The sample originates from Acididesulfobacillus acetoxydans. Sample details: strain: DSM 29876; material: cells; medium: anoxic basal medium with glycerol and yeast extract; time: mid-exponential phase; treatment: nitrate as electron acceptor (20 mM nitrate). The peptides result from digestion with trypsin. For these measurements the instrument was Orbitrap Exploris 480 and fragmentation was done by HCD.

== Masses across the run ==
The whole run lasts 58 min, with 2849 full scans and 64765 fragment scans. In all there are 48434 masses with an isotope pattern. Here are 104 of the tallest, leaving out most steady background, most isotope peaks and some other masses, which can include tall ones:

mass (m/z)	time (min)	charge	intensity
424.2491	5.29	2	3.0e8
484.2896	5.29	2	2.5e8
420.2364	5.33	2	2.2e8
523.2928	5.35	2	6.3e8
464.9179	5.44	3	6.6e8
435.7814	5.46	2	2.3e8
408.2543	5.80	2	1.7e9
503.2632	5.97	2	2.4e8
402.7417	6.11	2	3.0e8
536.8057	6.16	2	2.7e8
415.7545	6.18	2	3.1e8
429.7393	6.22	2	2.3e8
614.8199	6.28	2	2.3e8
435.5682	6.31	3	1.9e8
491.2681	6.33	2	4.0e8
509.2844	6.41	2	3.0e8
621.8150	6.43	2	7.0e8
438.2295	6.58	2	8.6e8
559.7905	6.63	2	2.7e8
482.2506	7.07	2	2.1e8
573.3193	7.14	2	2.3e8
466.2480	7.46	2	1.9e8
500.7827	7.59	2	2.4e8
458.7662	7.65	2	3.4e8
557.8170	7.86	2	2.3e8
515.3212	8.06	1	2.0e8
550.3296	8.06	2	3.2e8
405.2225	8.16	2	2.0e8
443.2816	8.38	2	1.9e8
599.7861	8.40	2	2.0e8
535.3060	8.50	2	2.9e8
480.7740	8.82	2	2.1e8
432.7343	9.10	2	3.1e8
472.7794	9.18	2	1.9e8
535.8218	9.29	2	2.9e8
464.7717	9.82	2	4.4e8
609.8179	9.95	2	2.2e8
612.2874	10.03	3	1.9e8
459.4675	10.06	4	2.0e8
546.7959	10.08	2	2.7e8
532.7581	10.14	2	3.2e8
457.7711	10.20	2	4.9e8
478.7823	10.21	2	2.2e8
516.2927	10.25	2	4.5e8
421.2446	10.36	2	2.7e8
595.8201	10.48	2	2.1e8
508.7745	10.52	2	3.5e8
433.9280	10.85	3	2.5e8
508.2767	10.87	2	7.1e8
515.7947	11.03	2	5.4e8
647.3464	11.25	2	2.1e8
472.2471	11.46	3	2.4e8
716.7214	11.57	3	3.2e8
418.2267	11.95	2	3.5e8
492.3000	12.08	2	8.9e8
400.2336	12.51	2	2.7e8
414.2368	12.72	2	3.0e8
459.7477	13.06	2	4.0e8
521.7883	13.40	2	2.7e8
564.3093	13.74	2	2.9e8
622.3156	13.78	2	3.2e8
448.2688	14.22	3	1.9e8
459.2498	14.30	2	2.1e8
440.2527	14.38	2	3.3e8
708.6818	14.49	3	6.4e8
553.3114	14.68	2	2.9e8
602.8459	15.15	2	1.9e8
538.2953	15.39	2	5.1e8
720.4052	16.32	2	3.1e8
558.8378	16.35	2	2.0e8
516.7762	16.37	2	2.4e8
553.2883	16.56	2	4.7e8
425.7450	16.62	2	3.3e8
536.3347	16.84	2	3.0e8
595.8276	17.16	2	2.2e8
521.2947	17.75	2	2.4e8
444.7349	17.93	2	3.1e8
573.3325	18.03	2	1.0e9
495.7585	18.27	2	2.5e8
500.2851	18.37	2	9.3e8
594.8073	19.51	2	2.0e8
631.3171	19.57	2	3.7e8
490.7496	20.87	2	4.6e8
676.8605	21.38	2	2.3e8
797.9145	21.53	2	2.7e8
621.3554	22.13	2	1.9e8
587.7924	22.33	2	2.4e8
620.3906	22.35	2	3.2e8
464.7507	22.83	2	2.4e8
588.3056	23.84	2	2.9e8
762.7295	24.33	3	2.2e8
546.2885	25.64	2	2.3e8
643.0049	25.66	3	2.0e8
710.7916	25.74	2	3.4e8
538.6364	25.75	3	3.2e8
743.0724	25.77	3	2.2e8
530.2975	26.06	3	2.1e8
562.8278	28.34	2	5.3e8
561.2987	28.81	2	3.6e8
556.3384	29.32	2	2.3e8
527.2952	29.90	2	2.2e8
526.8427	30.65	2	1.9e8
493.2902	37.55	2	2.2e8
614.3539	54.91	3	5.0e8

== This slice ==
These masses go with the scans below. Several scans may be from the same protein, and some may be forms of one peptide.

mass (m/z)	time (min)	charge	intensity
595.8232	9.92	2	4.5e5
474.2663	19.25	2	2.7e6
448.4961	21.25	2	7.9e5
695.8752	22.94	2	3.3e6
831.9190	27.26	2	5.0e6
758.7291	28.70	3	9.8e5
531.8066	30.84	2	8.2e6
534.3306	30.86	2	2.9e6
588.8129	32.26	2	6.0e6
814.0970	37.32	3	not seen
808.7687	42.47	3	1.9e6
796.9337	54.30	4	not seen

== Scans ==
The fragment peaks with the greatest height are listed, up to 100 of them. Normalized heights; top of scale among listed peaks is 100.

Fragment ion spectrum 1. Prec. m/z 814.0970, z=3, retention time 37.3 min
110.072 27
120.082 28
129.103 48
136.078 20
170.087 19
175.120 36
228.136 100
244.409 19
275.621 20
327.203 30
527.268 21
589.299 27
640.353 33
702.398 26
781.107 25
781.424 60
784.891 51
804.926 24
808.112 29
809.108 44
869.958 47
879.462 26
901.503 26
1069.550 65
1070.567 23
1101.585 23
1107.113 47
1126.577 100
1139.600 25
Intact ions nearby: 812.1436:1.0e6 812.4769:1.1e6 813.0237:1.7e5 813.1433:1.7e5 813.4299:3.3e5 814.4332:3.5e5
Labelled peaks: 175.12 y1 +R, 1069.55 y11, 1126.58 y12 +G, 784.89 y16^2+, 869.96 y18^2+ +LG, 228.14 b2 +IN, 327.20 b3 +V, 589.30 b5 +FD, 110.07 Imm-H, 120.08 Imm-F
Plausible peptides: {"INVFDILGPVM[Oxidation]VGPSSSHTAGAVR": "90%"}

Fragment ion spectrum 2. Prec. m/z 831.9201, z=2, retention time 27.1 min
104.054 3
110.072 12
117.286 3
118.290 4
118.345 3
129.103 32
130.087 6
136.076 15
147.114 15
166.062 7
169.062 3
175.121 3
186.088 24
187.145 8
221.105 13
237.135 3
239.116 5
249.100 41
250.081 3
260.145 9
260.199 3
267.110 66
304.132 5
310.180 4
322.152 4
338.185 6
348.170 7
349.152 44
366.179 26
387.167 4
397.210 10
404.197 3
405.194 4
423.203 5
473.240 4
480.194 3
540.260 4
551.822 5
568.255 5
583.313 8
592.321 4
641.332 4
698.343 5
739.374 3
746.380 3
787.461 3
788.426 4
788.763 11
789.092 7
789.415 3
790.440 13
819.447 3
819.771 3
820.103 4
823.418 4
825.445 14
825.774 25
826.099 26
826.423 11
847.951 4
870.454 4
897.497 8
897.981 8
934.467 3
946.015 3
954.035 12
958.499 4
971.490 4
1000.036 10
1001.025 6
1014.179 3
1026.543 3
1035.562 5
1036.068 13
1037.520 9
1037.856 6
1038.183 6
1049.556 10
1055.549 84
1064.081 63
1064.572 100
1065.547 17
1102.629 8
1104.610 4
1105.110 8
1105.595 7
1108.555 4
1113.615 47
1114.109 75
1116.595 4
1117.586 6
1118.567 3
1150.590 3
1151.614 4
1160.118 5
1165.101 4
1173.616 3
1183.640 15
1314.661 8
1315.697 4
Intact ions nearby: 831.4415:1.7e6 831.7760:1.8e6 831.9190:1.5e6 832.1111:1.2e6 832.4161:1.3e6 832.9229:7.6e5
Labelled peaks: 147.11 y1 +K, 310.18 y2 +Y, 397.21 y3 +S, 583.31 y5 +SV, 698.34 y6 +D, 958.50 y8 +FI, 1055.55 y9 +P, 1183.64 y10 +K, 592.32 y10^2+, 739.37 y12^2+ +YM, 186.09 b2 +AN, 349.15 b3 +Y, 480.19 b4 +M, 129.10 y1-H2O, 130.09 y1-NH3, 1037.52 y9-H2O, 169.06 b2-NH3, 823.42 precursor-NH3^2+, 473.24 int. PFID, 104.05 Imm-M, 136.08 Imm-Y
Plausible peptides: {"ANYMKPFIDSVSYK": "99%"}

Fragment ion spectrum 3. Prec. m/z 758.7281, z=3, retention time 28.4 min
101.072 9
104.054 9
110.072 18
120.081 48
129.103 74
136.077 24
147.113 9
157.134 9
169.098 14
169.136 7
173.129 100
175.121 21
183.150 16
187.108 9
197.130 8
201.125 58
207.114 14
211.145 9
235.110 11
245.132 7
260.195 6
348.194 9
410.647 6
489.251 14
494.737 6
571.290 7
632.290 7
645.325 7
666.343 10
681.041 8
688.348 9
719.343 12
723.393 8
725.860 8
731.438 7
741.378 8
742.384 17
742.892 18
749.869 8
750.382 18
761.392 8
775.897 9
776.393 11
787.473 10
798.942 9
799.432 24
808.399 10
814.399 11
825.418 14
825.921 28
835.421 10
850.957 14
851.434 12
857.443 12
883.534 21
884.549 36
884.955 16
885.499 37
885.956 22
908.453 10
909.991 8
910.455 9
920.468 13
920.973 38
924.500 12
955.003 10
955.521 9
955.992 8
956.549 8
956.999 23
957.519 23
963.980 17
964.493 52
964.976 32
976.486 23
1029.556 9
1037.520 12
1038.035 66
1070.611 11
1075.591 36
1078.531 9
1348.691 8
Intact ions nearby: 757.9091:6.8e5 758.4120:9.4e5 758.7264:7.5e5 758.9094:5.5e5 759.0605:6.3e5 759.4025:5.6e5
Labelled peaks: 147.11 y1 +K, 260.20 y2 +L, 1075.59 y9, 742.38 y13^2+, 798.94 y14^2+ +L, 884.96 y16^2+ +GD, 920.47 y17^2+ +A, 963.98 y18^2+ +S, 1037.52 y19^2+ +F, 201.13 b2 +TV, 348.19 b3 +F, 129.10 y1-H2O, 1078.53 y20-NH3^2+, 173.13 a2, 110.07 Imm-H, 120.08 Imm-F, 742.89 y13^2+ 13C
Plausible peptides: {"TVFSAGDLGDVHPNSVRFDLK": "90%"}

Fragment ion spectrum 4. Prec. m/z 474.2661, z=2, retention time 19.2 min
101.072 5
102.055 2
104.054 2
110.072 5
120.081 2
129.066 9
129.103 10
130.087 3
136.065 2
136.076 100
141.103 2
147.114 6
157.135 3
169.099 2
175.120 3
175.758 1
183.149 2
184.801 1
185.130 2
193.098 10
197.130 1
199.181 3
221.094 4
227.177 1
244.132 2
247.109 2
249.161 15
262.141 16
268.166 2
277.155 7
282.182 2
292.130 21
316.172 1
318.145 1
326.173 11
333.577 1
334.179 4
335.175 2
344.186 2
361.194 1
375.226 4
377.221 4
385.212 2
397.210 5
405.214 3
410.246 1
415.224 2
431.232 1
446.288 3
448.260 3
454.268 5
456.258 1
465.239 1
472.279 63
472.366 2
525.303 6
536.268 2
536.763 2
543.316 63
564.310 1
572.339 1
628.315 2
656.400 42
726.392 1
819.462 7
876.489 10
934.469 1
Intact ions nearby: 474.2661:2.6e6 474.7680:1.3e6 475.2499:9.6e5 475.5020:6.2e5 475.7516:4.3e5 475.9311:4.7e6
Labelled peaks: 147.11 y1 +K, 262.14 y2 +D, 375.23 y3 +L, 472.28 y4 +P, 543.32 y5 +A, 656.40 y6 +L, 819.46 y7 +Y, 876.49 y8 +G, 129.07 b2 +AG, 292.13 b3 +Y, 405.21 b4 +L, 129.10 y1-H2O, 130.09 y1-NH3, 244.13 y2-H2O, 454.27 y4-H2O, 525.30 y5-H2O, 101.07 a2, 377.22 a4, 141.10 int. AP-CO, 157.14 int. LA-CO, 169.10 int. AP, 185.13 int. LA, 193.10 int. GY-CO, 221.09 int. GY, 249.16 int. YL-CO, 277.16 int. YL, 282.18 int. LAP, 326.17 int. PLD, 334.18 int. GYL, 397.21 int. APLD, 136.08 Imm-Y
Plausible peptides: {"AGYLAPLDK": "99%"}

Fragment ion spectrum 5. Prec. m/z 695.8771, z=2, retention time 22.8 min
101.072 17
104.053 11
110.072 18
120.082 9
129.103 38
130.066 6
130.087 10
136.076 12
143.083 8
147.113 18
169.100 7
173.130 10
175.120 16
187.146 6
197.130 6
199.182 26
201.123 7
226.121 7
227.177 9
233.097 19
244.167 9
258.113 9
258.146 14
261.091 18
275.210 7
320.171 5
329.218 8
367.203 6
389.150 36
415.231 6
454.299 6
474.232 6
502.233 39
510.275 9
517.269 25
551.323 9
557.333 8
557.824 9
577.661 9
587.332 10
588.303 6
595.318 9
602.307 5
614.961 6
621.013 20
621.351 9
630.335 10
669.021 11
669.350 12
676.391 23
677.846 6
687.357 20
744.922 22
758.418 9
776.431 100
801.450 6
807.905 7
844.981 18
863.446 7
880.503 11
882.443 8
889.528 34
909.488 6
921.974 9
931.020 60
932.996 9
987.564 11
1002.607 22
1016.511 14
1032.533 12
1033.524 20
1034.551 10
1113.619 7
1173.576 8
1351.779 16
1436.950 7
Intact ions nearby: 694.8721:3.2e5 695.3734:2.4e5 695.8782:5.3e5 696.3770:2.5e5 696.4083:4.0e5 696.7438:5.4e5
Labelled peaks: 147.11 y1 +K, 275.21 y2 +K, 551.32 y4 +FE, 776.43 y6 +PQ, 889.53 y7 +L, 1002.61 y8 +L, 261.09 b2 +ME, 389.15 b3 +Q, 502.23 b4 +L, 129.10 y1-H2O, 130.09 y1-NH3, 758.42 y6-H2O, 1113.62 y9-NH3, 621.35 y10-H2O^2+, 233.10 a2, 687.36 precursor-NH3^2+, 101.07 Imm-Q, 104.05 Imm-M, 120.08 Imm-F
Plausible peptides: {"MEQLLPQFEKK": "99%"}

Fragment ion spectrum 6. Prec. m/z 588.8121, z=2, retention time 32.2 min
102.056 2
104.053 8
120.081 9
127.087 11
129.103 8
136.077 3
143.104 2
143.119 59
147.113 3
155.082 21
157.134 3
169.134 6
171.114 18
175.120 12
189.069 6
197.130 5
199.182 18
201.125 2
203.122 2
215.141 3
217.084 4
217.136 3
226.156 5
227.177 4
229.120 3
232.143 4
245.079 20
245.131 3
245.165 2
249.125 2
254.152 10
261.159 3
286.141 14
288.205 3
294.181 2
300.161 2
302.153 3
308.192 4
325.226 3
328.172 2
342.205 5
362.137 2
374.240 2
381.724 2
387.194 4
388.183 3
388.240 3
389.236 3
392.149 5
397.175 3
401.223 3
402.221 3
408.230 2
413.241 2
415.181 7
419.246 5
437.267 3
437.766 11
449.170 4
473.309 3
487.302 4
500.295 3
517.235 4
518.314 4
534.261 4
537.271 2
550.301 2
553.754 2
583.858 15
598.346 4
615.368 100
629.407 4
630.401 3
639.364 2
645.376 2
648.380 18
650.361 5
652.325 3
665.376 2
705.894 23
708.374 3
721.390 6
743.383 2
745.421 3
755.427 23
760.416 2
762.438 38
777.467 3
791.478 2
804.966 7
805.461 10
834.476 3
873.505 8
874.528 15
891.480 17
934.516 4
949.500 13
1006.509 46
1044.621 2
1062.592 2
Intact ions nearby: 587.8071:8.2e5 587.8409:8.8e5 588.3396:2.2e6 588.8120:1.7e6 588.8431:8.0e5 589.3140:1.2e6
Labelled peaks: 175.12 y1 +R, 288.21 y2 +L, 419.25 y3 +M, 518.31 y4 +V, 615.37 y5 +P, 308.19 y5^2+, 762.44 y6 +F, 381.72 y6^2+, 891.48 y7 +E, 1006.51 y8 +D, 171.11 b2 +GI, 286.14 b3 +D, 415.18 b4 +E, 402.22 y3-NH3, 598.35 y5-NH3, 397.18 b4-H2O, 143.12 a2, 169.13 int. PV-CO, 197.13 int. PV, 201.13 int. ID-CO, 217.08 int. DE-CO, 217.14 int. FP-CO, 229.12 int. ID, 245.08 int. DE, 245.13 int. FP, 328.17 int. PVM, 392.15 int. DEF, 102.06 Imm-E, 104.05 Imm-M, 120.08 Imm-F
Plausible peptides: {"GIDEFPVMLR": "99%"}

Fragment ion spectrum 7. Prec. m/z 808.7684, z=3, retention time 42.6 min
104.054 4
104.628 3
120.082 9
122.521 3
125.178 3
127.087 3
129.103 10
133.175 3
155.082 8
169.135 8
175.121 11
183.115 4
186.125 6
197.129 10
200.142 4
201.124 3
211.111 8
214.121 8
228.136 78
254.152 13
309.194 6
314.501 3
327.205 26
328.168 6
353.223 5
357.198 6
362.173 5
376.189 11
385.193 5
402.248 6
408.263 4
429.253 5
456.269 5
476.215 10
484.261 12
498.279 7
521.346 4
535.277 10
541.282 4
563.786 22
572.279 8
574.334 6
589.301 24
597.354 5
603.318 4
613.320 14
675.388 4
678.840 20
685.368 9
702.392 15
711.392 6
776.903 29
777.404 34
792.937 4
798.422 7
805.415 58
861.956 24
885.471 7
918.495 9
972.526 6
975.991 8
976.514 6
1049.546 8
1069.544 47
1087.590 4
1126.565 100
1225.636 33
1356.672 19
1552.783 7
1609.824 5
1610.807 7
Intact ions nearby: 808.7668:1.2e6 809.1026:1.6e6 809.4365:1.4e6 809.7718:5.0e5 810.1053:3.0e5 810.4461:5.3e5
Against scan 1, this peptide measures about 15.99 Da lighter. Recurring here: scan 1's b2, b3, b5, y1, y11 and y12. Moved by the same mass, divided by the ion's charge: scan 1's y16^2+ to 776.90, y18^2+ to 861.96.
Labelled peaks: 175.12 y1 +R, 402.25 y4 +GAV, 574.33 y6 +TA, 711.39 y7 +H, 798.42 y8 +S, 1069.54 y11 +PSS, 535.28 y11^2+, 1126.57 y12 +G, 563.79 y12^2+, 1225.64 y13 +V, 613.32 y13^2+, 1356.67 y14 +M, 678.84 y14^2+, 1552.78 y16 +PV, 776.90 y16^2+, 1609.82 y17 +G, 805.42 y17^2+, 861.96 y18^2+ +L, 918.50 y19^2+ +I, 1049.55 y21^2+ +FD, 228.14 b2 +IN, 327.21 b3 +V, 589.30 b5 +FD, 702.39 b6 +I, 976.51 b19^2+, 211.11 b2-NH3, 309.19 b3-H2O, 456.27 b4-H2O, 572.28 b5-NH3, 685.37 b6-NH3, 200.14 a2, 127.09 int. GP-CO, 155.08 int. GP, 169.14 int. PV-CO, 186.13 int. NV-CO, 197.13 int. PV, 214.12 int. NV, 254.15 int. GPV, 328.17 int. PVM, 362.17 int. VFD, 376.19 int. FDI, 385.19 int. GPVM, 476.22 int. NVFD, 484.26 int. PVMVG, 104.05 Imm-M, 120.08 Imm-F, 777.40 y16^2+ 13C
Plausible peptides: {"INVFDILGPVMVGPSSSHTAGAVR": "99%"}

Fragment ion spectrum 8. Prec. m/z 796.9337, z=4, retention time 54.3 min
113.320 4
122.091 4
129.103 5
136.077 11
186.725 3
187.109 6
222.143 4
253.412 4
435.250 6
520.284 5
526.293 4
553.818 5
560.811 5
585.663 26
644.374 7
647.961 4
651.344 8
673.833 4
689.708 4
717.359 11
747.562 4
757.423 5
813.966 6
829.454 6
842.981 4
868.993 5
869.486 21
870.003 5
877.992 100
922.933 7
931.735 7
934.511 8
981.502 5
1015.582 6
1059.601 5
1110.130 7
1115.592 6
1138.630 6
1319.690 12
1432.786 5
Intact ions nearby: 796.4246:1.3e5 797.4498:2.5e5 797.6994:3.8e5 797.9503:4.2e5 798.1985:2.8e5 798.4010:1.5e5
Labelled peaks: none made
Plausible peptides: none found

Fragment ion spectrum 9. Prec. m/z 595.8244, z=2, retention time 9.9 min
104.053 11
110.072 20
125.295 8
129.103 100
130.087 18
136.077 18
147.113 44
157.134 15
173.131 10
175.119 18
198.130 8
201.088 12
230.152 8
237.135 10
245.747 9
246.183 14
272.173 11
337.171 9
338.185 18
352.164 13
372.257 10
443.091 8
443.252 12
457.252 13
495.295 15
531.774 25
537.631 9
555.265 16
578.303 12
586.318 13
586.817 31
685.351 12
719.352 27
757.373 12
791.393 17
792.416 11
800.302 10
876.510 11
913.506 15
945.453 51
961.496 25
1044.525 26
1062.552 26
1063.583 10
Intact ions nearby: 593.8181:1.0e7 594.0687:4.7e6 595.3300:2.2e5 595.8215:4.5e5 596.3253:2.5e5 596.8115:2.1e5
Labelled peaks: 147.11 y1 +K, 555.27 y4 +NYM, 791.39 y6 +HV, 961.50 y8 +GI, 1062.55 y9 +T, 531.77 y9^2+, 230.15 b2 +KT, 913.51 b8, 457.25 b8^2+, 1044.53 b9 +M, 129.10 y1-H2O, 130.09 y1-NH3, 586.82 precursor-H2O^2+, 104.05 Imm-M, 110.07 Imm-H, 136.08 Imm-Y
Plausible peptides: {"KTGIHVNYMK": "99%"}

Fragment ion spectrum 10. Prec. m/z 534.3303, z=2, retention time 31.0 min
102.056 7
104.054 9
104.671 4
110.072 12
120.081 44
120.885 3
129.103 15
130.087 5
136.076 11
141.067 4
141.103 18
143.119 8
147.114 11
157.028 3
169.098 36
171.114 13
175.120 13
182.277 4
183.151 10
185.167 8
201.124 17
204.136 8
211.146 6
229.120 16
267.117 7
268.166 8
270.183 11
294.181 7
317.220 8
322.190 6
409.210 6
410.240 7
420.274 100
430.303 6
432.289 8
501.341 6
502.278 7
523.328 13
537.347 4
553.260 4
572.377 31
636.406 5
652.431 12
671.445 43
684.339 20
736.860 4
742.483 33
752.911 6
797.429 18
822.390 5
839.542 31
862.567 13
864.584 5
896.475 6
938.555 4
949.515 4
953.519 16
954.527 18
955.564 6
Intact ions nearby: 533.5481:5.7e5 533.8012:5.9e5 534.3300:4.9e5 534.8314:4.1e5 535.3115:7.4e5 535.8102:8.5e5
Labelled peaks: 147.11 y1 +K, 204.14 y2 +G, 317.22 y3 +L, 430.30 y4 +L, 501.34 y5 +A, 572.38 y6 +A, 671.45 y7 +V, 742.48 y8 +A, 839.54 y9 +P, 420.27 y9^2+, 229.12 b2 +ID, 129.10 y1-H2O, 130.09 y1-NH3, 201.12 a2, 141.10 int. PA-CO, 169.10 int. PA, 268.17 int. PAV, 410.24 int. PAVAA, 523.33 int. PAVAAL
Plausible peptides: {"IDPAVAALLGK": "99%"}
Probable co-eluting peptide: IGVIFQDFK [z=2] - 171.11 b2, 270.18 b3, 294.18 y2, 409.21 y3, 684.34 y5, 797.43 y6, 953.52 y8

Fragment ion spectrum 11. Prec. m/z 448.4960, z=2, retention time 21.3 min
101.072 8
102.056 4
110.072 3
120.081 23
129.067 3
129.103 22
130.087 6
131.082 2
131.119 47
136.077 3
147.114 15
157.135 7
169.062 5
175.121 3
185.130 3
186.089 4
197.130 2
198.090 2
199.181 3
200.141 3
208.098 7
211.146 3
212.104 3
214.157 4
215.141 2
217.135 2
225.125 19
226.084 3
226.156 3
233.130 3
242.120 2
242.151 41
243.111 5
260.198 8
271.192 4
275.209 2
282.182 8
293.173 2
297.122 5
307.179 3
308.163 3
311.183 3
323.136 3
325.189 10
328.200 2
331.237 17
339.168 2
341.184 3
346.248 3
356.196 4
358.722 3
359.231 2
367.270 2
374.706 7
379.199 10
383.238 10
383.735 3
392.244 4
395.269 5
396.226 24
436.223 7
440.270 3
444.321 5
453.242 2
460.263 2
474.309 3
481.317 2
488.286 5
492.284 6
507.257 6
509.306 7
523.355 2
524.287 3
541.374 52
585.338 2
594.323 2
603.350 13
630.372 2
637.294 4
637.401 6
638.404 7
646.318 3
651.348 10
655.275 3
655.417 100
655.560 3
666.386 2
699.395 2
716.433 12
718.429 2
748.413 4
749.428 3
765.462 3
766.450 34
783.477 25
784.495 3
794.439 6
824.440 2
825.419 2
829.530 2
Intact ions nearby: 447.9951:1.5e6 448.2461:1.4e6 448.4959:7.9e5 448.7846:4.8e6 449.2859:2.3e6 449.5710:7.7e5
Labelled peaks: none made
Plausible peptides: unassigned
Part of the spectrum fits: LQNPLALK [z=2] - 147.11 y1, 242.15 b2, 260.20 y2, 331.24 y3, 356.20 b3, 444.32 y4, 453.24 b4, 541.37 y5, 655.42 y6, 783.48 y7

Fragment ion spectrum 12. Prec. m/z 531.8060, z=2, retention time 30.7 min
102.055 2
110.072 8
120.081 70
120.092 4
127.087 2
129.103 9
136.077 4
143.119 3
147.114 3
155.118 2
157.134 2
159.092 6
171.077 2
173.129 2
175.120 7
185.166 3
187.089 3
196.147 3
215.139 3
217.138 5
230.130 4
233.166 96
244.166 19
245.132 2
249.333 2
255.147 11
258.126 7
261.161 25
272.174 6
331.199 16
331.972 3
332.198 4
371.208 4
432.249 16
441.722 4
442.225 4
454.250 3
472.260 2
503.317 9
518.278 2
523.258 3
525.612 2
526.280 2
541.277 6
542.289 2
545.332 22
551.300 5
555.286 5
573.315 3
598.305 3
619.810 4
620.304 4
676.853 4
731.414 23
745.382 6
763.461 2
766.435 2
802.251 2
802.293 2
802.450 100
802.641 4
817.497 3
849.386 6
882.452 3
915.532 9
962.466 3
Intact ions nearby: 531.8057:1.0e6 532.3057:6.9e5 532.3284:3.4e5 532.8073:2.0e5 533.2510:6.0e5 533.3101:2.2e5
Labelled peaks: 147.11 y1 +K, 244.17 y2 +P, 331.20 y3 +S, 432.25 y4 +T, 545.33 y5 +L, 731.41 y6 +W, 802.45 y7 +A, 915.53 y8 +I, 261.16 b2 +FI, 332.20 b3 +A, 518.28 b4 +W, 129.10 y1-H2O, 233.17 a2, 215.14 int. LT, 230.13 int. AW-CO, 258.13 int. AW, 371.21 int. IAW, 472.26 int. AWLT, 120.08 Imm-F, 159.09 Imm-W
Plausible peptides: {"FIAWLTSPK": "99%"}

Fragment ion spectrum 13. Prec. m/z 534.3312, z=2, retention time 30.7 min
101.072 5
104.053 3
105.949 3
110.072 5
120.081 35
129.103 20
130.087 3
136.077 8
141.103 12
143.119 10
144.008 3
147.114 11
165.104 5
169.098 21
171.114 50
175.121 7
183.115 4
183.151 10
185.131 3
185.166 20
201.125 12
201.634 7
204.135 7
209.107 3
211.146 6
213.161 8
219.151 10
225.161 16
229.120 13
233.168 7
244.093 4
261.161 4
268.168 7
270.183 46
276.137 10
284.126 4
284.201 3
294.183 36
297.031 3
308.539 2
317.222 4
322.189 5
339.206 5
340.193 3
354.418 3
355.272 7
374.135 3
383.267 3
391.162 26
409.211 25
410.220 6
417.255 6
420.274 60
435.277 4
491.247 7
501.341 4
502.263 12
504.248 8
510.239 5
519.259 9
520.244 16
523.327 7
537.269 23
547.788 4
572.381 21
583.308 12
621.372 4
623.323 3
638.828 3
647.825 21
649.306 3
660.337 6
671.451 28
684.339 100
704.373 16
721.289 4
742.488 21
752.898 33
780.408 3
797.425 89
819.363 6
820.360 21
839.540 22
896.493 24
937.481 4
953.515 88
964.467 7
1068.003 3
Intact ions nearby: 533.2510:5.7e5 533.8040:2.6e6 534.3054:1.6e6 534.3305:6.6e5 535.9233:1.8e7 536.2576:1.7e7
The same precursor as scan 10 and at about the same time. Recurring here: that scan's y2, y3, y5, y6, y7, y8, y9 and y9^2+.
Labelled peaks: 147.11 y1 +K, 204.14 y2 +G, 317.22 y3 +L, 501.34 y5 +AL, 572.38 y6 +A, 671.45 y7 +V, 742.49 y8 +A, 839.54 y9 +P, 420.27 y9^2+, 229.12 b2 +ID, 129.10 y1-H2O, 130.09 y1-NH3, 201.13 a2
Plausible peptides: {"IDPAVAALLGK": "99%"}
Probable co-eluting peptide: IGVIFQDFK [z=2] - 171.11 b2, 270.18 b3, 294.18 y2, 383.27 b4, 409.21 y3, 537.27 y4, 684.34 y5, 797.43 y6, 896.49 y7, 953.52 y8

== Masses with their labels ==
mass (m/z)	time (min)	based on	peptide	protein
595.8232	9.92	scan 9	KTGIHVNYMK	Family 1 extracellular solute-binding protein (A0A8S0W7L6)
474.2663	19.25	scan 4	AGYLAPLDK	Family 1 extracellular solute-binding protein (A0A8S0W7L6)
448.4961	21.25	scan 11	not assigned	-
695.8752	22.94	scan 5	MEQLLPQFEKK	Family 1 extracellular solute-binding protein (A0A8S0W7L6)
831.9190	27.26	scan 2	ANYMKPFIDSVSYK	Family 1 extracellular solute-binding protein (A0A8S0W7L6)
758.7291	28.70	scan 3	TVFSAGDLGDVHPNSVRFDLK	L-serine deaminase (A0A8S0WQN3)
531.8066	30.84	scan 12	FIAWLTSPK	Family 1 extracellular solute-binding protein (A0A8S0W7L6)
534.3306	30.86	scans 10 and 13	IDPAVAALLGK	L-serine deaminase (A0A8S0WQN3)
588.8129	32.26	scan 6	GIDEFPVMLR	L-serine deaminase (A0A8S0WQN3)
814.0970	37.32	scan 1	INVFDILGPVM[Oxidation]VGPSSSHTAGAVR	L-serine deaminase (A0A8S0WQN3)
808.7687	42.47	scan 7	INVFDILGPVMVGPSSSHTAGAVR	L-serine deaminase (A0A8S0WQN3)
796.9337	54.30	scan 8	not assigned	-

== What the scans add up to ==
- Scans 1, 3, 6, 7, 10 and 13: 4 peptides of L-serine deaminase (DEACI_0847, A0A8S0WQN3). These scans cover residues 4-27, 92-112, 135-144 and 199-209 of its 223 residues.
- Scans 2, 4, 5, 9 and 12: 5 peptides of Family 1 extracellular solute-binding protein (DEACI_1562, A0A8S0W7L6). These scans cover residues 59-78, 115-123, 134-147 and 337-345 of its 435 residues.